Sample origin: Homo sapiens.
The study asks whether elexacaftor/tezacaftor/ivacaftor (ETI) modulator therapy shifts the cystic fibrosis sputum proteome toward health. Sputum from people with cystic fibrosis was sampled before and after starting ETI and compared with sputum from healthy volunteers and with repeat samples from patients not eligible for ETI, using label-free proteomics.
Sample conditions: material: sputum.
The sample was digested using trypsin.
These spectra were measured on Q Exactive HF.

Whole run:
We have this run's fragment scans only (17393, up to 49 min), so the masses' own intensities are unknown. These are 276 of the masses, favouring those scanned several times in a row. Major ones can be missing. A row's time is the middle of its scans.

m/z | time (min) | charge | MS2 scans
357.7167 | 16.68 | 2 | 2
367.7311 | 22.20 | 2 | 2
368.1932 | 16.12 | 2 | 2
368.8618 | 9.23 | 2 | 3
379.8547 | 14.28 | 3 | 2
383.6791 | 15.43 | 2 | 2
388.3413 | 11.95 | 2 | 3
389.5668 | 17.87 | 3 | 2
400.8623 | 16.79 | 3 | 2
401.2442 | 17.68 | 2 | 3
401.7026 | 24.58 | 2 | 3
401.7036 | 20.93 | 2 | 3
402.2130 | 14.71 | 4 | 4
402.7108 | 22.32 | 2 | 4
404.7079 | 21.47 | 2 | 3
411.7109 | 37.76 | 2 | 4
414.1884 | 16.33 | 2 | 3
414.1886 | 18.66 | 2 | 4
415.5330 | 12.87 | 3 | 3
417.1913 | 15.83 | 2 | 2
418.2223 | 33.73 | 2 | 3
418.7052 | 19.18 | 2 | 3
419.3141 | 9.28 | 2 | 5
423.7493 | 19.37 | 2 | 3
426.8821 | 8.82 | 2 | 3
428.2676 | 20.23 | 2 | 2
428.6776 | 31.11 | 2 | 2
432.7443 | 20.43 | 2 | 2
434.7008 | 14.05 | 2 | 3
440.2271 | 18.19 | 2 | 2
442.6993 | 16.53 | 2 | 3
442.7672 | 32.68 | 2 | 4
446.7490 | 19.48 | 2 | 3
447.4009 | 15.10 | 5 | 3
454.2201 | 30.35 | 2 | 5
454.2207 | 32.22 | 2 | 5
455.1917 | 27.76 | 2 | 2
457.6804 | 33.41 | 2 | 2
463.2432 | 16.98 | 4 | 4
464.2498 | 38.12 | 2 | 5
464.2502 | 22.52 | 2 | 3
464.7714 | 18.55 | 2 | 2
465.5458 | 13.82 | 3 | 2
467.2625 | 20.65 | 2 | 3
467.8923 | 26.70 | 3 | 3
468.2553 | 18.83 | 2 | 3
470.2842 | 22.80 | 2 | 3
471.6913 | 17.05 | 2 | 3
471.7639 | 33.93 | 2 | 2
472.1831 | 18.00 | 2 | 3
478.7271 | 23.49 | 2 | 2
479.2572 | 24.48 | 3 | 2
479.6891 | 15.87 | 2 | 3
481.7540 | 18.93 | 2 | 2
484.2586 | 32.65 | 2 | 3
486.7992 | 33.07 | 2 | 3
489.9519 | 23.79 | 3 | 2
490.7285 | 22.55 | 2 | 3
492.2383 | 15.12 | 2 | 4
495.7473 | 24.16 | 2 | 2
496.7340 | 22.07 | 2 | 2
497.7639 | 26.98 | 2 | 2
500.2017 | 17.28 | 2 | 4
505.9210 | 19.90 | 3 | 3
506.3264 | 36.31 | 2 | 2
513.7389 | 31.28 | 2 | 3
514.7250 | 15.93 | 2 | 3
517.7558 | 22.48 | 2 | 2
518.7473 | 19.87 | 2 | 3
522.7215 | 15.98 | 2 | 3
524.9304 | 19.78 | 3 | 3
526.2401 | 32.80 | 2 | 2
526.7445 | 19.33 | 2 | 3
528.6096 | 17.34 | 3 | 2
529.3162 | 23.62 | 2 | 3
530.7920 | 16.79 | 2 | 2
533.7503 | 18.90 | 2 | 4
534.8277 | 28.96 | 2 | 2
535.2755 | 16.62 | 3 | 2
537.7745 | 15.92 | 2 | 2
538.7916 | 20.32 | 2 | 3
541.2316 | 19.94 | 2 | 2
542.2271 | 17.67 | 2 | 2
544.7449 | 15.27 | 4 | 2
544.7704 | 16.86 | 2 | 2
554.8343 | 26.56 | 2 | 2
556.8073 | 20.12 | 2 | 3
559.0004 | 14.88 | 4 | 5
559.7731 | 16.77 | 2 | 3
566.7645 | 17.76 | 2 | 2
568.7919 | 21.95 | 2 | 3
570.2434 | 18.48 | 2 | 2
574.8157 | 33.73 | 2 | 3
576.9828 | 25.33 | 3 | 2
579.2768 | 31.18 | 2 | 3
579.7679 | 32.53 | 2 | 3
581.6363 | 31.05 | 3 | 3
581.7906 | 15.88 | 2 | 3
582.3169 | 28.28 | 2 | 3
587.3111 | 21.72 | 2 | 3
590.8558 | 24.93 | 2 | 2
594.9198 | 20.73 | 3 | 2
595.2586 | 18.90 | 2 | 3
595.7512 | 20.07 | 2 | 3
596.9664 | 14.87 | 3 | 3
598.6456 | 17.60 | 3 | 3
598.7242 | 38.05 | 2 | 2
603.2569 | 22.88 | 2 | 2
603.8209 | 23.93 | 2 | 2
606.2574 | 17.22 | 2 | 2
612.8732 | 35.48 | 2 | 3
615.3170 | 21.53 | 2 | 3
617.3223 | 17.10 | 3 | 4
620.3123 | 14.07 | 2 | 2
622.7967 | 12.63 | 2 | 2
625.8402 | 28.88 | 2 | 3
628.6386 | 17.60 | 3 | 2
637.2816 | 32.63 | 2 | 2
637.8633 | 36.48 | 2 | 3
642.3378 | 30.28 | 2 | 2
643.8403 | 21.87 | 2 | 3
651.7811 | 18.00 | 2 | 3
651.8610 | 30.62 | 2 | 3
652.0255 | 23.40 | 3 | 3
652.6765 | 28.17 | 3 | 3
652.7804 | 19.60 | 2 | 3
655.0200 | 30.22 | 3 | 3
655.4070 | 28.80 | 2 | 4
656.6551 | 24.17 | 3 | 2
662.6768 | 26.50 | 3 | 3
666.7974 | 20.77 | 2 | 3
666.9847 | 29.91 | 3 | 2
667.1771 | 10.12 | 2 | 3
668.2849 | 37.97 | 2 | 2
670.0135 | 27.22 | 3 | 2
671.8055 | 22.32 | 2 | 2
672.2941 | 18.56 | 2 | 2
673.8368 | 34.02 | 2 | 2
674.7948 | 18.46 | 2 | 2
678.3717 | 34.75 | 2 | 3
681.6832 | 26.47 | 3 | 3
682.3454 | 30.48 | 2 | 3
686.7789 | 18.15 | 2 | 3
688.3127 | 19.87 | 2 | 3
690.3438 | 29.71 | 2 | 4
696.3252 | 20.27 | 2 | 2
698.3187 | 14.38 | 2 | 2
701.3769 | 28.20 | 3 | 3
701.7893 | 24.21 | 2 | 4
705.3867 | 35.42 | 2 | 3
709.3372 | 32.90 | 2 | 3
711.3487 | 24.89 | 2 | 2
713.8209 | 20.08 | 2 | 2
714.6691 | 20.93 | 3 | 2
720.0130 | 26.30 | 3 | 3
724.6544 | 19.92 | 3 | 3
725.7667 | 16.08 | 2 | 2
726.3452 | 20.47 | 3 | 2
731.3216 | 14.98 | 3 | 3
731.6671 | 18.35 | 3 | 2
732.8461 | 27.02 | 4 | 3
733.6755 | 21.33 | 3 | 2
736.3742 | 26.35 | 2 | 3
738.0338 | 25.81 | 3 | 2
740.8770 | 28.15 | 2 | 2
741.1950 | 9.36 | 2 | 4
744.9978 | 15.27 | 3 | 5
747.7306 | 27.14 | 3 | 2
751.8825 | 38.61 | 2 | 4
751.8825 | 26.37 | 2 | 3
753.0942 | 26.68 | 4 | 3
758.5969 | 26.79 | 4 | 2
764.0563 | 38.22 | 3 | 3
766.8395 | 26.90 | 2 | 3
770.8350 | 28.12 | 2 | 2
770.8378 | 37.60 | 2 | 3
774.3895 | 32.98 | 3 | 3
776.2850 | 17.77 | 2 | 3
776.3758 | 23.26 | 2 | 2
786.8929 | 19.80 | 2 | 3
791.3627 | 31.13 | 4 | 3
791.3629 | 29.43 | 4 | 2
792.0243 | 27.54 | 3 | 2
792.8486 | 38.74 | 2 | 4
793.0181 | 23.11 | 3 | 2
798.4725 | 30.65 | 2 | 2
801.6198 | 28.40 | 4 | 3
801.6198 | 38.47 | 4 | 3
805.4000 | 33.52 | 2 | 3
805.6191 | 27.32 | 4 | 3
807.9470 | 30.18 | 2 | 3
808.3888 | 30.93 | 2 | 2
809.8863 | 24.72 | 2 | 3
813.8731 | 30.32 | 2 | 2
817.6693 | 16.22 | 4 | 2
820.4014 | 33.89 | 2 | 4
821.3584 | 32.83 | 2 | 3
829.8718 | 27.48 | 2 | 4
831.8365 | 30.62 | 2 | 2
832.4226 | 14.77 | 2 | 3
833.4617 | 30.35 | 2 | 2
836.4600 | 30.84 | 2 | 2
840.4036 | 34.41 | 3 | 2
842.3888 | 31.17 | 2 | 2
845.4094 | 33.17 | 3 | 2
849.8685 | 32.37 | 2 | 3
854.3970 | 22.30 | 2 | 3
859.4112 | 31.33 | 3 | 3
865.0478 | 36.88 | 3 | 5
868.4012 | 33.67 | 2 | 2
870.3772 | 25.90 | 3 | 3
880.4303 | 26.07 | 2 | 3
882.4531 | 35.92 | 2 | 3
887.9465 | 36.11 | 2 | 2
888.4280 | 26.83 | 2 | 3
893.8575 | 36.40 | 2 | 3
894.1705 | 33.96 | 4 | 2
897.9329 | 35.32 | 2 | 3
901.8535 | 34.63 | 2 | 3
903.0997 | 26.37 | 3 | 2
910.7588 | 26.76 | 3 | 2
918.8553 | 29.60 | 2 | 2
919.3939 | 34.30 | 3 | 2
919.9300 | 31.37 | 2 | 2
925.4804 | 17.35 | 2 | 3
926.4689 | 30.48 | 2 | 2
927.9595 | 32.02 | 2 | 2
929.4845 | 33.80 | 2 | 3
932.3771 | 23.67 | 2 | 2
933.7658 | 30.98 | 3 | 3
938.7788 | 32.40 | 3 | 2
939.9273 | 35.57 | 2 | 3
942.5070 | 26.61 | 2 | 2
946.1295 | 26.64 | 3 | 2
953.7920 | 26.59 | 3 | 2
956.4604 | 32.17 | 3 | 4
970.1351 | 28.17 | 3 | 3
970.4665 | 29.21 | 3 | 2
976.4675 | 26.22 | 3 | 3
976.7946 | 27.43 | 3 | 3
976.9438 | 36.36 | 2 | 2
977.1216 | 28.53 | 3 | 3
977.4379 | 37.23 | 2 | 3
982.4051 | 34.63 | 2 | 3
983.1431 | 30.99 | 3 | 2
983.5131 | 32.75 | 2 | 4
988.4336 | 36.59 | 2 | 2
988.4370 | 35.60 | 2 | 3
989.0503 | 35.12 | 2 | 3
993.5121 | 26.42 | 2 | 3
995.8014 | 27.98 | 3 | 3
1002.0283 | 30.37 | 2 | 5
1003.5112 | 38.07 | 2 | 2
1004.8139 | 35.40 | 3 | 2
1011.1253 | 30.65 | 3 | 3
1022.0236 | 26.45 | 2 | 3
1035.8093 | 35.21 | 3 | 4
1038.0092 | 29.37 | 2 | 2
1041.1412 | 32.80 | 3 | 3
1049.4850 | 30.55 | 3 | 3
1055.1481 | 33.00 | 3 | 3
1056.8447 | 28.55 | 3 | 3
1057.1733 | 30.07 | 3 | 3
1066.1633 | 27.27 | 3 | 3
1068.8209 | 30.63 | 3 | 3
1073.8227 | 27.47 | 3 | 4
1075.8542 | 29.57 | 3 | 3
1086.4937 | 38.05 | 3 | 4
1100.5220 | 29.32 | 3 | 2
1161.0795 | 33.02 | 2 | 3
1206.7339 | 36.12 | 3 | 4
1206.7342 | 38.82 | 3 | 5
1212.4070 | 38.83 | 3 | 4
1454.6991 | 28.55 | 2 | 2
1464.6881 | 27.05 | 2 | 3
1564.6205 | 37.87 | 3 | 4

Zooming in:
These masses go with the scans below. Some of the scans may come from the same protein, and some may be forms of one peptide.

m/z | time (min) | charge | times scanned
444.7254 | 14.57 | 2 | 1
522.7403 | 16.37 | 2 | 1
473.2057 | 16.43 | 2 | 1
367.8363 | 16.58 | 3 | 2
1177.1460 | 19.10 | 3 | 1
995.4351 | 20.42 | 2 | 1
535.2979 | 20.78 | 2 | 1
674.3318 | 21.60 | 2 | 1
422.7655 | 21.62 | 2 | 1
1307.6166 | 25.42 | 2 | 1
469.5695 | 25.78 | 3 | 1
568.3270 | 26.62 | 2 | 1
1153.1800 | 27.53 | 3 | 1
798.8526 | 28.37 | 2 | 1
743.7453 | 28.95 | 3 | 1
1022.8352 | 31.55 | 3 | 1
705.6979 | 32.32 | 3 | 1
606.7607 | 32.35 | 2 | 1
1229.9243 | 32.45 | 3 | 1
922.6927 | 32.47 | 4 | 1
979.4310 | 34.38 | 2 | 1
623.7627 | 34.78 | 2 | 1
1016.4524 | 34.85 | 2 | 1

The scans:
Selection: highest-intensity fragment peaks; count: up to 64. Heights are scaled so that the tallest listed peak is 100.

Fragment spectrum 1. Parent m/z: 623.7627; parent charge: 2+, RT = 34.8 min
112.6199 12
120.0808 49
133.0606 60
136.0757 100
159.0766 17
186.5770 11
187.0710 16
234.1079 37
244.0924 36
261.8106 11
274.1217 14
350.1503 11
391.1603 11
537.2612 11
Matches:
1) DAGFYWC[Carbamidomethyl]LTN	confident, 99%
Source protein: Polymeric immunoglobulin receptor (PIGR, P01833)
Fragment annotation: immonium Y (136.0757) | y1 (133.0606) | immonium F (120.0808) | y2 (234.1079) | b3 (244.0924) | a2 (159.0766) | b2 (187.0710) | internal C[Carbamidomethyl]L (274.1217) | b4 (391.1603) | internal YW (350.1503)

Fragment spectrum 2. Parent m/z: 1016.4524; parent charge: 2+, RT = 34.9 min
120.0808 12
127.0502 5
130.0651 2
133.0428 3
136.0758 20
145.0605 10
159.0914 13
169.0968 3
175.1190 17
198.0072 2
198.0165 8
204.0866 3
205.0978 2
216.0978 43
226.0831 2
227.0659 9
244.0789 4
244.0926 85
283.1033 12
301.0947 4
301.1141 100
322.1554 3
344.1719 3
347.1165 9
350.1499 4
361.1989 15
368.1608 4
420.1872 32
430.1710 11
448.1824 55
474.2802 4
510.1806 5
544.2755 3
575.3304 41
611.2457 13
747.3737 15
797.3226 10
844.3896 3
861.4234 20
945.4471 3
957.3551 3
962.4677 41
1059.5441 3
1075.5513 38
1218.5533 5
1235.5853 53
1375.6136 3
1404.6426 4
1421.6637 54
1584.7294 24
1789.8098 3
Matches:
1) [Carbamidomethyl]-DAGFYWC[Carbamidomethyl]LTNGDTLWR	likely, 65%
2) D[Carbamidomethyl]AGFYWC[Carbamidomethyl]LTNGDTLWR	unlikely, 5%
Same sequence; the site is what is uncertain.
Source protein: Polymeric immunoglobulin receptor (PIGR, P01833), if the peptide is right
Fragment annotation (best match): b3 (301.1141) | b2 (244.0926) | b4 (448.1824) | y11 (1421.6637) | y10 (1235.5853) | a2 (216.0978) | y8 (962.4677) | y4 (575.3304) | y9 (1075.5513) | a4 (420.1872) | y12 (1584.7294) | y7 (861.4234) | immonium Y (136.0758) | y1 (175.1190) | y6 (747.3737) | y2 (361.1989) | b5 (611.2457) | immonium W (159.0914) | b3-18 (283.1033) | immonium F (120.0808) | b4-18 (430.1710) | b6 (797.3226) | a1 (145.0605) | internal WC[Carbamidomethyl] (347.1165) | y10-17 (1218.5533) | internal YWC[Carbamidomethyl] (510.1806) | y11-17 (1404.6426) | y3 (474.2802) | internal YW (350.1499) | internal GFY (368.1608) | y2-17 (344.1719) | b7 (957.3551) | y8-17 (945.4471) | y7-17 (844.3896) | internal YW-28 (322.1554) | immonium C(cam) (133.0428) | internal GF (205.0978) | b2-18 (226.0831)

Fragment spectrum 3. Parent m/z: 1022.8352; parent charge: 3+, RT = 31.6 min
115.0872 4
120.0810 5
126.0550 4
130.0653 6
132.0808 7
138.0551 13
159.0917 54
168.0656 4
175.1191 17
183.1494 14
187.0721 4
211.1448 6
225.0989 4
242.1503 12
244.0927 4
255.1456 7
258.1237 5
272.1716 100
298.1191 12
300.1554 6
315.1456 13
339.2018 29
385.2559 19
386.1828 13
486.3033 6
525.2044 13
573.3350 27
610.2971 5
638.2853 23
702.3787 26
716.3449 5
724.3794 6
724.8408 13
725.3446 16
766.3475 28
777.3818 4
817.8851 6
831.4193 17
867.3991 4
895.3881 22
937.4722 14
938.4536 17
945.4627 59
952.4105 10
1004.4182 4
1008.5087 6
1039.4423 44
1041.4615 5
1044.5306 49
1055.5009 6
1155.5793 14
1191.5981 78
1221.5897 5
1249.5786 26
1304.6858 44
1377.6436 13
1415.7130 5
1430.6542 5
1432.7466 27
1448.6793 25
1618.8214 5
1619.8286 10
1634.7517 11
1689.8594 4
Matches:
1) HSDGQLQEGSPIQAWQLFVNEESTIPR	confident, 99%
Source protein: Polymeric immunoglobulin receptor (PIGR, P01833)
Fragment annotation: y2 (272.1716) | y10 (1191.5981) | y8 (945.4627) | immonium W (159.0917) | y9 (1044.5306) | y11 (1304.6858) | b10 (1039.4423) | internal PIQ (339.2018) | b7 (766.3475) | y5 (573.3350) | y12 (1432.7466) | y6 (702.3787) | b12 (1249.5786) | b14 (1448.6793) | b6 (638.2853) | b8 (895.3881) | y3 (385.2559) | b17^2 (938.4536) | y1 (175.1191) | y7 (831.4193) | b14^2 M+1 (725.3446) | internal PI-28 (183.1494) | b13 (1377.6436) | b14^2 (724.8408) | b5 (525.2044) | internal QAW (386.1828) | internal WQ (315.1456) | internal QL (242.1503) | b15 (1634.7517) | b9 (952.4105) | y2-17 (255.1456) | internal PI (211.1448) | y4 (486.3033) | b15^2 (817.8851) | internal PIQAWQ (724.3794) | immonium F (120.0810) | b14-18 (1430.6542) | y13 (1618.8214) | y12-17 (1415.7130) | internal AW (258.1237) | a6 (610.2971) | a12 (1221.5897) | b2 (225.0989) | a8 (867.3991) | internal EG (187.0721) | y14 (1689.8594) | internal NE (244.0927)

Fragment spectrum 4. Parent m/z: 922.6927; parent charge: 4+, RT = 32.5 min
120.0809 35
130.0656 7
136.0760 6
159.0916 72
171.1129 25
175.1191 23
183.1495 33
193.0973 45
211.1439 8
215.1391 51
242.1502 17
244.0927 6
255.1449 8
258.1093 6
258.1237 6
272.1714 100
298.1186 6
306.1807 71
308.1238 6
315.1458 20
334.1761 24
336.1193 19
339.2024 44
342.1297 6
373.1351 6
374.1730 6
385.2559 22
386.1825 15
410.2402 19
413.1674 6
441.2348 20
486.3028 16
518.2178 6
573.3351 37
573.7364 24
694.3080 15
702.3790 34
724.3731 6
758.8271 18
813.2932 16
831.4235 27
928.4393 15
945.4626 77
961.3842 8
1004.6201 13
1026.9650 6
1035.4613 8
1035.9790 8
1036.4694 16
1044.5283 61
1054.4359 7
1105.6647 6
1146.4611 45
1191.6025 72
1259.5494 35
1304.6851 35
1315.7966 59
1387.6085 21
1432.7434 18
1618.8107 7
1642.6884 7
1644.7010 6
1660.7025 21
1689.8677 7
Matches:
1) [Carbamidomethyl]-YLC[Carbamidomethyl]GAHSDGQLQEGSPIQAWQLFVNEESTIPR	possible, 45%
Source protein: Polymeric immunoglobulin receptor (PIGR, P01833), if the peptide is right
Fragment annotation: y2 (272.1714) | y8 (945.4626) | y10 (1191.6025) | immonium W (159.0916) | a2 (306.1807) | y9 (1044.5283) | internal TI (215.1391) | a1 (193.0973) | b10 (1146.4611) | internal PIQ (339.2024) | y5 (573.3351) | immonium F (120.0809) | b11 (1259.5494) | y11 (1304.6851) | y6 (702.3790) | internal PI-28 (183.1495) | y7 (831.4235) | b10^2 (573.7364) | b2 (334.1761) | y1 (175.1191) | y3 (385.2559) | b15 (1660.7025) | b12 (1387.6085) | internal WQ (315.1458) | internal PIQA (410.2402) | y12 (1432.7434) | b13^2 (758.8271) | internal QL (242.1502) | y4 (486.3028) | b12^2 (694.3080) | y8-17 (928.4393) | internal QAW (386.1825) | b8 (961.3842) | internal PI (211.1439) | y2-17 (255.1449) | y14 (1689.8677) | b15-18 (1642.6884) | y13 (1618.8107) | internal NE (244.0927) | internal QE (258.1093) | internal PIQAWQ (724.3731) | internal NEE (373.1351) | internal AW (258.1237) | immonium Y (136.0760) | b19-17^2 (1026.9650)

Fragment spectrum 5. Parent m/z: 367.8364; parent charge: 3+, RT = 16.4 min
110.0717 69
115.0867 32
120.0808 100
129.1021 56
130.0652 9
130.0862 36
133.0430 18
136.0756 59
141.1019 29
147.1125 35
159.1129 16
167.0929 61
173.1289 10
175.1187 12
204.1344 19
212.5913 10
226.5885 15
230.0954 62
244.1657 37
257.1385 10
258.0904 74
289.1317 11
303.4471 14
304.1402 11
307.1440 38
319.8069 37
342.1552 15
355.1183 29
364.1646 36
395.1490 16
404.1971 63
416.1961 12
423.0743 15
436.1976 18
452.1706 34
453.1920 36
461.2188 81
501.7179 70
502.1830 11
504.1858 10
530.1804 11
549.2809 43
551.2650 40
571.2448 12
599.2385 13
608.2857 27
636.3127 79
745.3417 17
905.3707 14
Matches:
1) VPC[Carbamidomethyl]H[Carbamidomethyl]FPC[Carbamidomethyl]K	likely, 75%
Source protein: Polymeric immunoglobulin receptor (PIGR, P01833), if the peptide is right
Fragment annotation: immonium F (120.0808) | y7^2 (501.7179) | immonium H (110.0717) | y3 (404.1971) | y1-18 (129.1021) | y4 (551.2650) | y2 (307.1440) | y6^2 (453.1920) | y1-17 (130.0862) | y1 (147.1125) | internal PC[Carbamidomethyl]H[Carbamidomethyl] (452.1706) | immonium C(cam) (133.0430) | y5 (745.3417) | y6 (905.3707) | internal PC[Carbamidomethyl]H[Carbamidomethyl]F (599.2385) | y2-18 (289.1317) | internal C[Carbamidomethyl]H[Carbamidomethyl]F (502.1830)

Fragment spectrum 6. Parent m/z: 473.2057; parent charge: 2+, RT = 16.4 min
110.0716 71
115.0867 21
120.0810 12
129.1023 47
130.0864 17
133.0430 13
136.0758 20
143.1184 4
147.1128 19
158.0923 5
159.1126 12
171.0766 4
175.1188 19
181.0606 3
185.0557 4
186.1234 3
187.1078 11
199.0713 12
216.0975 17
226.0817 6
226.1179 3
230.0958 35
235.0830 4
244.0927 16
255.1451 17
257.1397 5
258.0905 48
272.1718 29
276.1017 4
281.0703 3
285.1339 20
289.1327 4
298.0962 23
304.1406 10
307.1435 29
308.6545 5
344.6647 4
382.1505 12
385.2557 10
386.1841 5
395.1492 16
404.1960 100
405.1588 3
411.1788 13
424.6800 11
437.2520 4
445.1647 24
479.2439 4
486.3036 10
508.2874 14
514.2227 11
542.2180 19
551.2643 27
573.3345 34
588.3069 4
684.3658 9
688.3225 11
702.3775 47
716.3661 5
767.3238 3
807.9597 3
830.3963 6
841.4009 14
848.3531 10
Matches:
1) PC[Carbamidomethyl]HFPC[Carbamidomethyl]K	confident, 99%
Source protein: Polymeric immunoglobulin receptor (PIGR, P01833)
Fragment annotation: y3 (404.1960) | immonium H (110.0716) | b2 (258.0905) | y1-18 (129.1023) | a2 (230.0958) | y2 (307.1435) | y4 (551.2643) | internal C[Carbamidomethyl]HF (445.1647) | internal C[Carbamidomethyl]H (298.0962) | internal HF (285.1339) | b4 (542.2180) | y1 (147.1128) | y1-17 (130.0864) | b3 (395.1492) | immonium C(cam) (133.0430) | immonium F (120.0810) | y6^2 (424.6800) | a4 (514.2227) | y5 (688.3225) | y6 (848.3531) | y3-18 (386.1841) | internal HF-28 (257.1397) | y2-18 (289.1327) | y5^2 (344.6647) | internal FPC[Carbamidomethyl] (405.1588)

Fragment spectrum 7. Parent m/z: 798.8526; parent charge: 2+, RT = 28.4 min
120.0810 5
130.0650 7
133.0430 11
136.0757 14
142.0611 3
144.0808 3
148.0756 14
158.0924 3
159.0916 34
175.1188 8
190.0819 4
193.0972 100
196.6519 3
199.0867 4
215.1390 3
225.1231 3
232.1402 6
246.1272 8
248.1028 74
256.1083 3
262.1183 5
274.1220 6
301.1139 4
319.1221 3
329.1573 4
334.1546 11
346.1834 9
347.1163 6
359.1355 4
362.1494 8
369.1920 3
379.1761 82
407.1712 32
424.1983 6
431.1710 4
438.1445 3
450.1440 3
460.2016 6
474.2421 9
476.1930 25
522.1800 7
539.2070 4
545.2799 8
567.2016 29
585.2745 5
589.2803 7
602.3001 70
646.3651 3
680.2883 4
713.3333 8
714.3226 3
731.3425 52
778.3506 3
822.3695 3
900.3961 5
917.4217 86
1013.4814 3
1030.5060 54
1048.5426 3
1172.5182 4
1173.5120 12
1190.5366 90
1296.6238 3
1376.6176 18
Matches:
1) [Carbamidomethyl]-YWC[Carbamidomethyl]LWEGAQNGR	probable, 85%
Source protein: Polymeric immunoglobulin receptor (PIGR, P01833)
Fragment annotation: a1 (193.0972) | y10 (1190.5366) | y8 (917.4217) | a2 (379.1761) | y6 (602.3001) | y9 (1030.5060) | y7 (731.3425) | immonium W (159.0916) | b2 (407.1712) | b3 (567.2016) | y11 (1376.6176) | immonium Y (136.0757) | y10-17 (1173.5120) | immonium C(cam) (133.0430) | y4 (474.2421) | y3 (346.1834) | internal C[Carbamidomethyl]L-28 (246.1272) | y1 (175.1188) | y7-18 (713.3333) | y5 (545.2799) | internal WC[Carbamidomethyl]L (460.2016) | internal C[Carbamidomethyl]L (274.1220) | y2 (232.1402) | internal WC[Carbamidomethyl] (347.1163) | y8-17 (900.3961) | y6-17 (585.2745) | y3-17 (329.1573) | b4 (680.2883) | a3 (539.2070) | y10-18 (1172.5182) | y7-17 (714.3226) | internal WC[Carbamidomethyl]-28 (319.1221) | y1-17 (158.0924) | y9-17 (1013.4814)

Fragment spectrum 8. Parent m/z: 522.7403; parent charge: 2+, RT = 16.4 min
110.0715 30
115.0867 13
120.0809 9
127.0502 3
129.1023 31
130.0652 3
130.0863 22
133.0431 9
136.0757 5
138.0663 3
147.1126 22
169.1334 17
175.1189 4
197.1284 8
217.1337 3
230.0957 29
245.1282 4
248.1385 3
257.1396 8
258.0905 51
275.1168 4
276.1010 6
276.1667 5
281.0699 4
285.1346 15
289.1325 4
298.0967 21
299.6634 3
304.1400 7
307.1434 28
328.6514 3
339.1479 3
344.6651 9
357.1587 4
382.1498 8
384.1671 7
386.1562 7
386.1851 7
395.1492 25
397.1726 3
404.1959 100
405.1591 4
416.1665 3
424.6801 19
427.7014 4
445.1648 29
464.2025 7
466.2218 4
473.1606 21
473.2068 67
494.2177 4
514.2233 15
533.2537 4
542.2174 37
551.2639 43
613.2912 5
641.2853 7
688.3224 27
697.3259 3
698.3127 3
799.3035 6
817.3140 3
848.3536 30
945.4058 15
Relative to scan 6, this peptide measures about 99.07 Da heavier. Shared peaks include that scan's y1, y2, y3, y4, y5, y5^2, y6 and y6^2. Shifted by that mass: that scan's b2 to 357.1587 (b3 here), b3 to 494.2177 (b4 here), b4 to 641.2853 (b5 here).
Matches:
1) VPC[Carbamidomethyl]HFPC[Carbamidomethyl]K	confident, 99%
Source protein: Polymeric immunoglobulin receptor (PIGR, P01833)
Fragment annotation: y3 (404.1959) | y7^2 (473.2068) | internal PC[Carbamidomethyl] (258.0905) | y4 (551.2639) | internal PC[Carbamidomethyl]HF (542.2174) | y1-18 (129.1023) | immonium H (110.0715) | y6 (848.3536) | internal C[Carbamidomethyl]HF (445.1648) | internal PC[Carbamidomethyl]-28 (230.0957) | y2 (307.1434) | y5 (688.3224) | internal PC[Carbamidomethyl]H (395.1492) | y1-17 (130.0863) | y1 (147.1126) | internal C[Carbamidomethyl]H (298.0967) | y6^2 (424.6801) | a2 (169.1334) | y7 (945.4058) | internal HF (285.1346) | precursor-17^2 (514.2233) | y5^2 (344.6651) | immonium C(cam) (133.0431) | immonium F (120.0809) | internal HF-28 (257.1396) | b2 (197.1284) | y3-18 (386.1851) | b5 (641.2853) | internal PC[Carbamidomethyl]HFPC[Carbamidomethyl] (799.3035) | a5 (613.2912) | y4-18 (533.2537) | y2-18 (289.1325) | b4 (494.2177) | internal FP (245.1282) | internal FPC[Carbamidomethyl] (405.1591) | a4 (466.2218) | b3 (357.1587) | y6-17^2 (416.1665) | internal FP-28 (217.1337) | b3-18 (339.1479)

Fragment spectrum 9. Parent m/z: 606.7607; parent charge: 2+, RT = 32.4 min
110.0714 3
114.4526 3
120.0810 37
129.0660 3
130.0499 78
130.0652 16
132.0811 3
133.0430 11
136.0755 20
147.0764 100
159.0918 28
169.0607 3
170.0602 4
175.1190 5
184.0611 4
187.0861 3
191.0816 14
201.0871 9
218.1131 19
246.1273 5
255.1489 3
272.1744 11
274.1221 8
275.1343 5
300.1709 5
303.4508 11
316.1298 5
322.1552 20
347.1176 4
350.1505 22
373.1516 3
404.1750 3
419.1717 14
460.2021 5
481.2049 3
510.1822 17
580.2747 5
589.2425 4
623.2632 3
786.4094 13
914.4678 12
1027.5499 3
Matches:
1) YWC[Carbamidomethyl]LWEGAQ	confident, 99%
Source protein: Polymeric immunoglobulin receptor (PIGR, P01833)
Fragment annotation: y1 (147.0764) | y1-17 (130.0499) | immonium W (159.0918) | b2 (350.1505) | a2 (322.1552) | immonium Y (136.0755) | y2 (218.1131) | b3 (510.1822) | immonium C(cam) (133.0430) | internal LW-28 (272.1744) | y2-17 (201.0871) | internal C[Carbamidomethyl]L (274.1221) | internal WC[Carbamidomethyl]L (460.2021) | y3 (275.1343) | internal LW (300.1709) | internal WE (316.1298) | internal C[Carbamidomethyl]L-28 (246.1273) | internal WC[Carbamidomethyl] (347.1176) | internal C[Carbamidomethyl]LWE (589.2425) | y4 (404.1750) | y1-18 (129.0660) | b4 (623.2632) | internal WEG (373.1516)

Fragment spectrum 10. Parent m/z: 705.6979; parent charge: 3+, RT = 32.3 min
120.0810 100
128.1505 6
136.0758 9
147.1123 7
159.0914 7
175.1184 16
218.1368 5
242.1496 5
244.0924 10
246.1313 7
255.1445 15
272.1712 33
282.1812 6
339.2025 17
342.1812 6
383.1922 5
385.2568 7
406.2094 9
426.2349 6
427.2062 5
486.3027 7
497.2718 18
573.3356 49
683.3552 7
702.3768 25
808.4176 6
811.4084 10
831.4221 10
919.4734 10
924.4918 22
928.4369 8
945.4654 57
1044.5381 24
Compared with scan 3, the neutral mass is about 951.41 Da lighter. The peaks in common include scan 3's y2, y3, y4, y5, y6, y7, y8 and y9. Moved by the same mass: scan 3's b13 to 426.2349 (b4 here), b14 to 497.2718 (b5 here), b15 to 683.3552 (b6 here).
Matches:
1) SPIQAWQLFVNEESTIPR	confident, 99%
Source protein: Polymeric immunoglobulin receptor (PIGR, P01833)
Fragment annotation: immonium F (120.0810) | y8 (945.4654) | y5 (573.3356) | y2 (272.1712) | y6 (702.3768) | y9 (1044.5381) | b8 (924.4918) | b5 (497.2718) | internal PIQ (339.2025) | y1 (175.1184) | y2-17 (255.1445) | internal NE (244.0924) | y7 (831.4221) | b7 (811.4084) | y8-17 (928.4369) | immonium W (159.0914) | y3 (385.2568) | y4 (486.3027) | b6 (683.3552) | b4 (426.2349) | internal IQ (242.1496)

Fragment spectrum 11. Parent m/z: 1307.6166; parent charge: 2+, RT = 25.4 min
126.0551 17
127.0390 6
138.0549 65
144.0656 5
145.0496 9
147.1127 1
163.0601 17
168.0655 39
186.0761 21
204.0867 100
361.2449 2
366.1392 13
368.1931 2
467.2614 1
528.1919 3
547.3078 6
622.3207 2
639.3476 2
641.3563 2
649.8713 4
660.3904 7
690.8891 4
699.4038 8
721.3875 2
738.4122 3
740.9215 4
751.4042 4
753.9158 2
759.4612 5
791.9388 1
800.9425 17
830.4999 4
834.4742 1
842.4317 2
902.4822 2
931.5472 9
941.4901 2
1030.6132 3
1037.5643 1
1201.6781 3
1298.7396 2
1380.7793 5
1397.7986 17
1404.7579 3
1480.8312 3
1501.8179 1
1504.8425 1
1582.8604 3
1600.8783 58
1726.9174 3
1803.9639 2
Matches:
1) VPGN[Glycan:HexNAc2Hex5]VTAVLGETLK	probable, 90%
Source protein: Polymeric immunoglobulin receptor (PIGR, P01833)
Fragment annotation: HexNAc (204.0867) | HexNAc fragment (138.0549) | Y1 (1600.8783) | HexNAc-2H2O (168.0655) | HexNAc-H2O (186.0761) | Y1^2 (800.9425) | Y0 (1397.7986) | HexHexNAc (366.1392) | y9 (931.5472) | Y0^2 (699.4038) | y6 (660.3904) | y5 (547.3078) | HexNAc fragment (144.0656) | y7 (759.4612) | y8 (830.4999) | y13^2 (649.8713) | Hex2HexNAc (528.1919) | y10 (1030.6132) | b8 (738.4122) | y12 (1201.6781) | y3 (361.2449) | Y2 (1803.9639) | Y2^2 (902.4822) | b8-17 (721.3875) | y13-17^2 (641.3563) | b7-17 (622.3207) | b4 (368.1931) | y13 (1298.7396) | b7 (639.3476) | y1 (147.1127) | b5 (467.2614) | b9-17 (834.4742) | b11 (1037.5643)

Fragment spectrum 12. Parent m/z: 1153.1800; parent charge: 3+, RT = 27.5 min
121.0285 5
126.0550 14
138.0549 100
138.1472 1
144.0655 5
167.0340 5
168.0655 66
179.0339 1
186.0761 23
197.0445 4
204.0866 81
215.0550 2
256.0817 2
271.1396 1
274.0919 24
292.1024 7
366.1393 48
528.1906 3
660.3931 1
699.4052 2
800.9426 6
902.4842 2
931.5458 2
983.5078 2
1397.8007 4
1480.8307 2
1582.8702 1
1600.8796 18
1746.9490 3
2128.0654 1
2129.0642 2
Matches: no peptide assigned

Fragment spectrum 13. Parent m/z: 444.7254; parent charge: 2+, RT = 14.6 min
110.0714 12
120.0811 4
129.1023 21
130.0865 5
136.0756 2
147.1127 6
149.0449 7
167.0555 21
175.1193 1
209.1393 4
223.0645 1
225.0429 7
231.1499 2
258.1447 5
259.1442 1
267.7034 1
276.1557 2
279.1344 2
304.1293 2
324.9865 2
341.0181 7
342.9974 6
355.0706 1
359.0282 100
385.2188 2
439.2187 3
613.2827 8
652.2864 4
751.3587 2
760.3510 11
Matches:
1) KFSSYEK	confident, 99%
Source protein: Polymeric immunoglobulin receptor (PIGR, P01833)
Fragment annotation: y1-18 (129.1023) | y6 (760.3510) | y5 (613.2827) | y1 (147.1127) | y2-18 (258.1447) | y1-17 (130.0865) | immonium F (120.0811) | y3 (439.2187) | immonium Y (136.0756) | y2 (276.1557) | b2-17 (259.1442)

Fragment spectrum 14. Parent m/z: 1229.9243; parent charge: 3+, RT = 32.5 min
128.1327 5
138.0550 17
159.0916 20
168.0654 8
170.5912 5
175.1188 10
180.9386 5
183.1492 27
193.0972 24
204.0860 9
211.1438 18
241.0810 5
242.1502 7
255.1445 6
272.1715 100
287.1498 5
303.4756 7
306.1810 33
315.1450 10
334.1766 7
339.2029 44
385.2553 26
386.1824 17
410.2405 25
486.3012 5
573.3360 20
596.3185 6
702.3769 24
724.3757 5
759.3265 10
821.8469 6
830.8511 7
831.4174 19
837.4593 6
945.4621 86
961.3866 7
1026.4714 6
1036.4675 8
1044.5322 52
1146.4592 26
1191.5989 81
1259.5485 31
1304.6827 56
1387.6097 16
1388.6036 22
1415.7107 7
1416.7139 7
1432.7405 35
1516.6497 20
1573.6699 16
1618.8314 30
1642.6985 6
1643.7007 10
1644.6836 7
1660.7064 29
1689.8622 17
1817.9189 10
Matches:
1) [Carbamidomethyl]-YLC[Carbamidomethyl]GAHSDGQLQEGSPIQAWQLFVNEESTIPR	unlikely, 30%
2) YLC[Carbamidomethyl]GAH[Carbamidomethyl]SDGQLQEGSPIQAWQLFVNEESTIPR	unlikely, 10%
Same sequence; the site is what is uncertain.
Source protein: Polymeric immunoglobulin receptor (PIGR, P01833), if the peptide is right
Fragment annotation (best match): y2 (272.1715) | y8 (945.4621) | y10 (1191.5989) | y11 (1304.6827) | y9 (1044.5322) | internal PIQ (339.2029) | y12 (1432.7405) | a2 (306.1810) | b11 (1259.5485) | y13 (1618.8314) | b15 (1660.7064) | internal PI-28 (183.1492) | b10 (1146.4592) | y3 (385.2553) | internal PIQA (410.2405) | a1 (193.0972) | y6 (702.3769) | b12 M+1 (1388.6036) | immonium W (159.0916) | b13 (1516.6497) | y5 (573.3360) | y7 (831.4174) | internal PI (211.1438) | internal QAW (386.1824) | y14 (1689.8622) | b12 (1387.6097) | b14 (1573.6699) | y1 (175.1188) | b15-18 M+1 (1643.7007) | b6 (759.3265) | internal WQ (315.1450) | y15 (1817.9189) | b8 (961.3866) | y12-17 M+1 (1416.7139) | y12-17 (1415.7107) | b15^2 (830.8511) | b2 (334.1766) | internal QL (242.1502) | b15-18 (1642.6985) | y2-17 (255.1445) | b15-18^2 (821.8469) | b19-18^2 (1026.4714) | internal PIQAW (596.3185) | y4 (486.3012) | internal WQ-28 (287.1498) | internal PIQAWQ (724.3757)

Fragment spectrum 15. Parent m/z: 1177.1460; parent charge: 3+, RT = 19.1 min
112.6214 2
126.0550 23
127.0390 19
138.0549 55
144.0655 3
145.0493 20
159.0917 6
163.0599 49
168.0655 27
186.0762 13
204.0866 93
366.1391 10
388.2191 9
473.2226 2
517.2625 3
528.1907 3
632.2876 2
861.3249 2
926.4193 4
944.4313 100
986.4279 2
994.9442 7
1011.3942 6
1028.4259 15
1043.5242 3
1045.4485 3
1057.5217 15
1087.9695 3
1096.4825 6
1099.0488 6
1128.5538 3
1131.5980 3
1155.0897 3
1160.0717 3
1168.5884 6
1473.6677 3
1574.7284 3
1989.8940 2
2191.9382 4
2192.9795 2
Matches:
1) WN[Glycan:HexNAc2Hex7]NTGC[Carbamidomethyl]QALPSQDEGPSK	probable, 90%
Source protein: Polymeric immunoglobulin receptor (PIGR, P01833)
Fragment annotation: y9 (944.4313) | HexNAc (204.0866) | HexNAc fragment (138.0549) | HexNAc-2H2O (168.0655) | y10 (1057.5217) | b9-17 (1028.4259) | HexNAc-H2O (186.0762) | HexHexNAc (366.1391) | y4 (388.2191) | Y0^2 (994.9442) | immonium W (159.0917) | Y1^2 (1096.4825) | y9-18 (926.4193) | Y1 (2191.9382) | y11 (1128.5538) | b9 (1045.4485) | y5 (517.2625) | y14 (1473.6677) | y15 (1574.7284) | HexNAc fragment (144.0655) | Hex2HexNAc (528.1907) | y6 (632.2876) | b7 (861.3249)

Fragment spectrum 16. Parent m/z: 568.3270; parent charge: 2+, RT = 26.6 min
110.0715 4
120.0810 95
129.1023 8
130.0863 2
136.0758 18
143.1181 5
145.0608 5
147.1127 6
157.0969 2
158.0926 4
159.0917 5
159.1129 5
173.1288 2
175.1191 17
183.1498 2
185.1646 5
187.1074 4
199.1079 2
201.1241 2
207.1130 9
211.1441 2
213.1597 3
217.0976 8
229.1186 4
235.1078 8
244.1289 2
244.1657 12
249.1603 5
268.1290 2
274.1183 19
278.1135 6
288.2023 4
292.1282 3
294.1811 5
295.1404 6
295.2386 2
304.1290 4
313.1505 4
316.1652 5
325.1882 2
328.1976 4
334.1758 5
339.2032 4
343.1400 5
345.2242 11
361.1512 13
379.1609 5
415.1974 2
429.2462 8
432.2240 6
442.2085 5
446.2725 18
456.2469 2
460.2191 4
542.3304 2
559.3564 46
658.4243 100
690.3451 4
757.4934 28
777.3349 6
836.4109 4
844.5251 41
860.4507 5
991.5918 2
Matches:
1) GSFSVVITGLR	confident, 99%
Source protein: Polymeric immunoglobulin receptor (PIGR, P01833)
Fragment annotation: y6 (658.4243) | immonium F (120.0810) | y5 (559.3564) | y8 (844.5251) | y7 (757.4934) | b3-18 (274.1183) | y4 (446.2725) | y1 (175.1191) | b4-18 (361.1512) | y3 (345.2242) | internal SF-28 (207.1130) | y4-17 (429.2462) | internal SF (235.1078) | internal SF-18 (217.0976) | b2 (145.0608) | internal SV-28 (159.1129) | internal FSV (334.1758) | b4 (379.1609) | internal FSV-18 (316.1652) | internal VI-28 (185.1646) | b5-18 (460.2191) | y1-17 (158.0926) | internal SV (187.1074) | y2 (288.2023) | y3-17 (328.1976) | b3 (292.1282) | internal VI (213.1597) | y9 (991.5918) | y5-17 (542.3304)

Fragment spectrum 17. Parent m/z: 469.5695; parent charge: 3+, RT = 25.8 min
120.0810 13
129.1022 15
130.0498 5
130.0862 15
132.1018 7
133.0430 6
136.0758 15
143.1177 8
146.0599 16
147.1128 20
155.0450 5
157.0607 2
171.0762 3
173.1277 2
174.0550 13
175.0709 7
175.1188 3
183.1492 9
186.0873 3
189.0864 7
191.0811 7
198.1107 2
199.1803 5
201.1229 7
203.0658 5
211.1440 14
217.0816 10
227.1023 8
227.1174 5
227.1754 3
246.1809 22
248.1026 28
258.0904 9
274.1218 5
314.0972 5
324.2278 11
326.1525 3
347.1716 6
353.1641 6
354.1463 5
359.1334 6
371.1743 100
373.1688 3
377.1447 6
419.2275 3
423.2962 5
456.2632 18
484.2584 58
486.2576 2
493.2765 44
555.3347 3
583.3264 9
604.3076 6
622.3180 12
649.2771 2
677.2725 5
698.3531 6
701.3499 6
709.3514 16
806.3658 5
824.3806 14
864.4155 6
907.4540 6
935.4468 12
Matches:
1) C[Carbamidomethyl]PLLVDSEGW[Trp->Kynurenin]VK	probable, 90%
Source protein: Polymeric immunoglobulin receptor (PIGR, P01833)
Fragment annotation: b3 (371.1743) | b4 (484.2584) | y4 (493.2765) | internal GW[Trp->Kynurenin] (248.1026) | y2 (246.1809) | y1 (147.1128) | a4 (456.2632) | y6 (709.3514) | y1-17 (130.0862) | y1-18 (129.1022) | internal PL (211.1440) | y7 (824.3806) | y5 (622.3180) | internal PLL (324.2278) | internal SE (217.0816) | b2 (258.0904) | internal PL-28 (183.1492) | b5 (583.3264) | internal SE-28 (189.0864) | internal DS-28 (175.0709) | a1 (133.0430) | b3-18 (353.1641) | internal EGW[Trp->Kynurenin]-18 (359.1334) | y5-18 (604.3076) | b6 (698.3531) | internal GW[Trp->Kynurenin]V (347.1716) | internal EGW[Trp->Kynurenin] (377.1447) | internal LL-28 (199.1803) | internal DS (203.0658) | y7-18 (806.3658) | internal PLLV (423.2962) | y3-17 (419.2275) | internal LL (227.1754) | a5 (555.3347)

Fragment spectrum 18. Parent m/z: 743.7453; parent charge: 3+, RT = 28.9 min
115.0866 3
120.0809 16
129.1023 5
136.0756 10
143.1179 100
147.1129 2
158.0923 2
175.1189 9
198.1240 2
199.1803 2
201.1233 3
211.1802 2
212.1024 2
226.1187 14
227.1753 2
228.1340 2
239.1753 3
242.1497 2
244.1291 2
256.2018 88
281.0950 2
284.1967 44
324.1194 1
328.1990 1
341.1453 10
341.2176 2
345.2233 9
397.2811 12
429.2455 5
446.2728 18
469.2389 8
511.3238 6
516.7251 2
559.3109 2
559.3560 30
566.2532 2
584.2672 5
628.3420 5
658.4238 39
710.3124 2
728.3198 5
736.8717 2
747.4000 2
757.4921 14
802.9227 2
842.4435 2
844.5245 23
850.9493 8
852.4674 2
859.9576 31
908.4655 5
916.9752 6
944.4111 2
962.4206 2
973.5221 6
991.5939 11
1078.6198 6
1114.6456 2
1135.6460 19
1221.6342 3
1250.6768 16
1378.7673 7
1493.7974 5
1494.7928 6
Against scan 16, the neutral mass is about 1093.57 Da heavier. Recurring here: that scan's y1, y3, y4, y5, y6, y7, y8 and y9.
Matches:
1) [Carbamidomethyl]-ILLNPQDKDGSFSVVITGLR	likely, 70%
Source protein: Polymeric immunoglobulin receptor (PIGR, P01833), if the peptide is right
Fragment annotation: a1 (143.1179) | a2 (256.2018) | b2 (284.1967) | y6 (658.4238) | y16^2 (859.9576) | y5 (559.3560) | y8 (844.5245) | y11 (1135.6460) | y4 (446.2728) | immonium F (120.0809) | y12 (1250.6768) | y7 (757.4921) | internal PQ (226.1187) | b3 (397.2811) | y9 (991.5939) | internal PQD (341.1453) | y3 (345.2233) | y1 (175.1189) | internal PQDK (469.2389) | y16-18^2 (850.9493) | y13 (1378.7673) | y14 M+1 (1494.7928) | y17^2 (916.9752) | y10 (1078.6198) | b4 (511.3238) | y18^2 (973.5221) | internal PQDKD (584.2672) | y14 (1493.7974) | y4-17 (429.2455) | y17-17^2 (908.4655) | internal LLN (341.2176) | internal LN (228.1340) | internal LL-28 (199.1803) | internal PQ-28 (198.1240) | y14^2 (747.4000) | internal DK (244.1291) | internal LL (227.1753) | internal NP (212.1024) | b13^2 (736.8717) | y1-17 (158.0923) | y15-17^2 (802.9227) | y3-17 (328.1990)

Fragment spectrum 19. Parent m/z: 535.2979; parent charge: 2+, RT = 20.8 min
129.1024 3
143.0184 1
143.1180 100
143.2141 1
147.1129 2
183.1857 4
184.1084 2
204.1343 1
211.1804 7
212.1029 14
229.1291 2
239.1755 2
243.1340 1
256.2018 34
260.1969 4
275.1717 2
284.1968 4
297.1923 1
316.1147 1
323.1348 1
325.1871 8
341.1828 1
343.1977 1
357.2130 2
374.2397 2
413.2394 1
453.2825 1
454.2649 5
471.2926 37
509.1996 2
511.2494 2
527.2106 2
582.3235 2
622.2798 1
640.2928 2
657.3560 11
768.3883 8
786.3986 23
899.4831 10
Matches:
1) [Carbamidomethyl]-IIEGEPNLK	probable, 90%
Source protein: Polymeric immunoglobulin receptor (PIGR, P01833)
Fragment annotation: a1 (143.1180) | y4 (471.2926) | a2 (256.2018) | y7 (786.3986) | internal PN (212.1029) | y6 (657.3560) | y8 (899.4831) | internal PNL (325.1871) | y7-18 (768.3883) | y4-17 (454.2649) | y2 (260.1969) | b2 (284.1968) | y1-18 (129.1024) | y3-17 (357.2130) | y1 (147.1129) | y3 (374.2397) | internal PN-28 (184.1084) | y5-18 (582.3235) | internal EGE (316.1147) | y4-18 (453.2825) | internal IE (243.1340) | b3 (413.2394)

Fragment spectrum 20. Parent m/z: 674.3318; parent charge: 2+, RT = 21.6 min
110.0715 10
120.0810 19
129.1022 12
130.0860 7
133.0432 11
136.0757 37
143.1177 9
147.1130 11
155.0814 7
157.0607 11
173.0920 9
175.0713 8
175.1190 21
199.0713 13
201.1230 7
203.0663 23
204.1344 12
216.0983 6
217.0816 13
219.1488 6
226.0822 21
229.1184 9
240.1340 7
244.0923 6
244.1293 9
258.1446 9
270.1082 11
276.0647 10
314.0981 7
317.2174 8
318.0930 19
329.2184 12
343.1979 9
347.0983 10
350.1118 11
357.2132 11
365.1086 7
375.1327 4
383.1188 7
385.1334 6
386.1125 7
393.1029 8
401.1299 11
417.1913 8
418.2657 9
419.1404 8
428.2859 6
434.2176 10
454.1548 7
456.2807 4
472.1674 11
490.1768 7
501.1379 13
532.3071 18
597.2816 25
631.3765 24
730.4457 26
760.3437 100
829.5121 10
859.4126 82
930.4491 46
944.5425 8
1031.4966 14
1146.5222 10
Matches:
1) ENC[Carbamidomethyl]DVVVNTLGK	confident, 99%
Source protein: Polymeric immunoglobulin receptor (PIGR, P01833)
Fragment annotation: y7 (730.4457) | y6 (631.3765) | b2-18 (226.0822) | y5 (532.3071) | b4-18 (501.1379) | y2 (204.1344) | y1-18 (129.1022) | y1 (147.1130) | immonium C(cam) (133.0432) | y7-17^2 (357.2132) | y8 (829.5121) | y4 (418.2657) | y9 (944.5425) | y3 (317.2174) | b3-18 (386.1125) | y1-17 (130.0860) | b2 (244.0923) | a2 (216.0983) | internal C[Carbamidomethyl]DV (375.1327)

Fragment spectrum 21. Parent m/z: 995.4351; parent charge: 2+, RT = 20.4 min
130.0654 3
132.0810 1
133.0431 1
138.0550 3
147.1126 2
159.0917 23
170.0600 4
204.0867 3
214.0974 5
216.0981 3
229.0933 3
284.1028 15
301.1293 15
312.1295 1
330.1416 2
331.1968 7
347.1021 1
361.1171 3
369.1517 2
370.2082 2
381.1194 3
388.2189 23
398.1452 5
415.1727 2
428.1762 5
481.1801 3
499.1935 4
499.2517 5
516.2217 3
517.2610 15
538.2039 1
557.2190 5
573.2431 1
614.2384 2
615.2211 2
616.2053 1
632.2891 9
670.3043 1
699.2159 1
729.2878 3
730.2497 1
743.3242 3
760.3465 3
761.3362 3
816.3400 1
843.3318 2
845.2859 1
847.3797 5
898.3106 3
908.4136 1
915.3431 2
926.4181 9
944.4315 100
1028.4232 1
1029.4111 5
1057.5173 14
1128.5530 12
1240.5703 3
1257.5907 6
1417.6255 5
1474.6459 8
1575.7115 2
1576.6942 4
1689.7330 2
Matches:
1) WNNTGC[Carbamidomethyl]Q[Deamidated]ALPSQDEGPSK	confident, 99%
Source protein: Polymeric immunoglobulin receptor (PIGR, P01833)
Fragment annotation: y9 (944.4315) | y4 (388.2189) | immonium W (159.0917) | b2 (301.1293) | b2-17 (284.1028) | y5 (517.2610) | y10 (1057.5173) | y11 (1128.5530) | y6 (632.2891) | y9-18 (926.4181) | y14 (1474.6459) | y3 (331.1968) | y12 (1257.5907) | y8 (847.3797) | internal PSQD (428.1762) | internal PSQDE (557.2190) | b3-17 (398.1452) | b9-17 (1029.4111) | y13 (1417.6255) | y5-18 (499.2517) | b4-17 (499.1935) | y7 (760.3465) | y7-17 (743.3242) | internal NN (229.0933) | internal NT (216.0981) | internal C[Carbamidomethyl]Q[Deamidated]A (361.1171) | y12-17 (1240.5703) | b4 (516.2217) | b3 (415.1727) | y1 (147.1126) | internal PSQDEG (614.2384) | y4-18 (370.2082) | internal NNT (330.1416) | y16 (1689.7330) | b8-18 (915.3431) | internal GC[Carbamidomethyl]Q[Deamidated] (347.1021) | internal NNT-18 (312.1295) | immonium C(cam) (133.0431) | b5 (573.2431) | b9-18 (1028.4232) | b7-17 (845.2859)

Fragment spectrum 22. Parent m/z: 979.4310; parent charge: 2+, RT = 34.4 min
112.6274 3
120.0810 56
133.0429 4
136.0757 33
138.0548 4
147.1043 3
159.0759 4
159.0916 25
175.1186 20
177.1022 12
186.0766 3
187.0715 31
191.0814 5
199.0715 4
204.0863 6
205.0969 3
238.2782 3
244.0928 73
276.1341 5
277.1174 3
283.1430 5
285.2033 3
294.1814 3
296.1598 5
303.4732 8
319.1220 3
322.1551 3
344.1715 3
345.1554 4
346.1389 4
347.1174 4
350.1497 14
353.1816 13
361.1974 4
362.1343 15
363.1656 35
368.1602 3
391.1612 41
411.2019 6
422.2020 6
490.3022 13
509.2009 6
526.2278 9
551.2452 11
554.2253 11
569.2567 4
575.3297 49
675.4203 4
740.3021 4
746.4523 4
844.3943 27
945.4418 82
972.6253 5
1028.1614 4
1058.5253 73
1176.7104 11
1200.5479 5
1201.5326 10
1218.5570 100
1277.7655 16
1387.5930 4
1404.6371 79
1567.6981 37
Relative to scan 1, this peptide measures about 711.34 Da heavier. The peaks in common include scan 1's b2, b3 and b4. Moved by the same mass: scan 1's y1 to 844.3943 (y7 here), y2 to 945.4418 (y8 here).
Matches:
1) DAGFYWC[Carbamidomethyl]LTN[Ammonia-loss]GDTLWR	likely, 70%
Source protein: Polymeric immunoglobulin receptor (PIGR, P01833), if the peptide is right
Fragment annotation: y10 (1218.5570) | y8 (945.4418) | y11 (1404.6371) | y9 (1058.5253) | b3 (244.0928) | immonium F (120.0810) | y4 (575.3297) | b4 (391.1612) | y12 (1567.6981) | a4 (363.1656) | immonium Y (136.0757) | b2 (187.0715) | y7 (844.3943) | immonium W (159.0916) | y1 (175.1186) | internal YW (350.1497) | internal GF-28 (177.1022) | b5 (554.2253) | y10-17 (1201.5326) | a5 (526.2278) | y10-18 (1200.5479) | internal AGF (276.1341) | y2 (361.1974) | a2 (159.0759) | internal TN[Ammonia-loss] (199.0715) | internal WC[Carbamidomethyl] (347.1174) | immonium C(cam) (133.0429) | b6 (740.3021) | y2-17 (344.1715) | internal GF (205.0969) | internal WC[Carbamidomethyl]-28 (319.1220) | internal GFY (368.1602) | internal YW-28 (322.1551)

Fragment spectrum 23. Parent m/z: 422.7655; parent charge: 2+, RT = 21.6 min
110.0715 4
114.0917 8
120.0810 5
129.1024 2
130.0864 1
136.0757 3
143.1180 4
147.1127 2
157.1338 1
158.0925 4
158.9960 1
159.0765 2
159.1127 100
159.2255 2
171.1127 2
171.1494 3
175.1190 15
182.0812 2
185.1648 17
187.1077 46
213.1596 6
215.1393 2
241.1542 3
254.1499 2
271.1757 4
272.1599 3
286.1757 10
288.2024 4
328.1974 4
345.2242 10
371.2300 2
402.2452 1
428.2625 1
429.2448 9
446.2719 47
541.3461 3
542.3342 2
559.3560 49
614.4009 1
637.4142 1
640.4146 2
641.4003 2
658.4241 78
Relative to scan 16, the neutral mass is about 291.12 Da lighter. The peaks in common include scan 16's y1, y2, y3, y4, y5 and y6.
Matches:
1) SVVITGLR	confident, 99%
Source protein: Polymeric immunoglobulin receptor (PIGR, P01833)
Fragment annotation: a2 (159.1127) | y6 (658.4241) | y5 (559.3560) | y4 (446.2719) | b2 (187.1077) | internal VI-28 (185.1648) | y1 (175.1190) | y3 (345.2242) | b3 (286.1757) | y4-17 (429.2448) | internal VI (213.1596) | y1-17 (158.0925) | y2-17 (271.1757) | internal GL-28 (143.1180) | y3-17 (328.1974) | y2 (288.2024) | internal ITG (272.1599) | y5-18 (541.3461) | y5-17 (542.3342) | internal ITG-18 (254.1499) | internal GL (171.1127) | y6-18 (640.4146) | internal IT (215.1393) | internal VITG (371.2300) | y6-17 (641.4003) | internal TG (159.0765) | y4-18 (428.2625)

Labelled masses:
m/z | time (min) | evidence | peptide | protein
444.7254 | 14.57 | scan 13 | KFSSYEK | PIGR
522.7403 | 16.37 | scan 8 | VPC[Carbamidomethyl]HFPC[Carbamidomethyl]K | PIGR
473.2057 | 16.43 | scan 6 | PC[Carbamidomethyl]HFPC[Carbamidomethyl]K | PIGR
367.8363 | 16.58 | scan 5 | VPC[Carbamidomethyl]H[Carbamidomethyl]FPC[Carbamidomethyl]K (uncertain) | PIGR, if the peptide is right
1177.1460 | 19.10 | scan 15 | WN[Glycan:HexNAc2Hex7]NTGC[Carbamidomethyl]QALPSQDEGPSK | PIGR
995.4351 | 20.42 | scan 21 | WNNTGC[Carbamidomethyl]Q[Deamidated]ALPSQDEGPSK | PIGR
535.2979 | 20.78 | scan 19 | [Carbamidomethyl]-IIEGEPNLK | PIGR
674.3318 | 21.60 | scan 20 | ENC[Carbamidomethyl]DVVVNTLGK | PIGR
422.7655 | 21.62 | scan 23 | SVVITGLR | PIGR
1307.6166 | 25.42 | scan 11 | VPGN[Glycan:HexNAc2Hex5]VTAVLGETLK | PIGR
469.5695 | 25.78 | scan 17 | C[Carbamidomethyl]PLLVDSEGW[Trp->Kynurenin]VK | PIGR
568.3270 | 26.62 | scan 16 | GSFSVVITGLR | PIGR
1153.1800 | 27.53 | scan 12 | no label | -
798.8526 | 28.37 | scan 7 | [Carbamidomethyl]-YWC[Carbamidomethyl]LWEGAQNGR | PIGR
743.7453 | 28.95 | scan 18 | [Carbamidomethyl]-ILLNPQDKDGSFSVVITGLR (uncertain) | PIGR, if the peptide is right
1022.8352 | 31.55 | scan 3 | HSDGQLQEGSPIQAWQLFVNEESTIPR | PIGR
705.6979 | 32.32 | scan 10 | SPIQAWQLFVNEESTIPR | PIGR
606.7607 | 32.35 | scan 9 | YWC[Carbamidomethyl]LWEGAQ | PIGR
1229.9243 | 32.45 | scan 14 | [Carbamidomethyl]-YLC[Carbamidomethyl]GAHSDGQLQEGSPIQAWQLFVNEESTIPR (only a guess) | PIGR, if the peptide is right
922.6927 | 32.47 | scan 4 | [Carbamidomethyl]-YLC[Carbamidomethyl]GAHSDGQLQEGSPIQAWQLFVNEESTIPR (only a guess) | PIGR, if the peptide is right
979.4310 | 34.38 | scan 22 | DAGFYWC[Carbamidomethyl]LTN[Ammonia-loss]GDTLWR (uncertain) | PIGR, if the peptide is right
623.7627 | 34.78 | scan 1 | DAGFYWC[Carbamidomethyl]LTN | PIGR
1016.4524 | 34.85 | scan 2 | [Carbamidomethyl]-DAGFYWC[Carbamidomethyl]LTNGDTLWR (uncertain) | PIGR, if the peptide is right

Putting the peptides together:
- Scans 1, 3, 6, 7, 8, 9, 10, 11, 13, 15, 16, 17, 19, 20, 21 and 23: 15 peptides of Polymeric immunoglobulin receptor (PIGR, P01833). These scans cover residues 277-288, 306-316, 328-354, 383-406, 435-444, 457-493 and 498-515 of its 764 residues. Scans 2, 4, 5, 14, 18 and 22 may belong here too.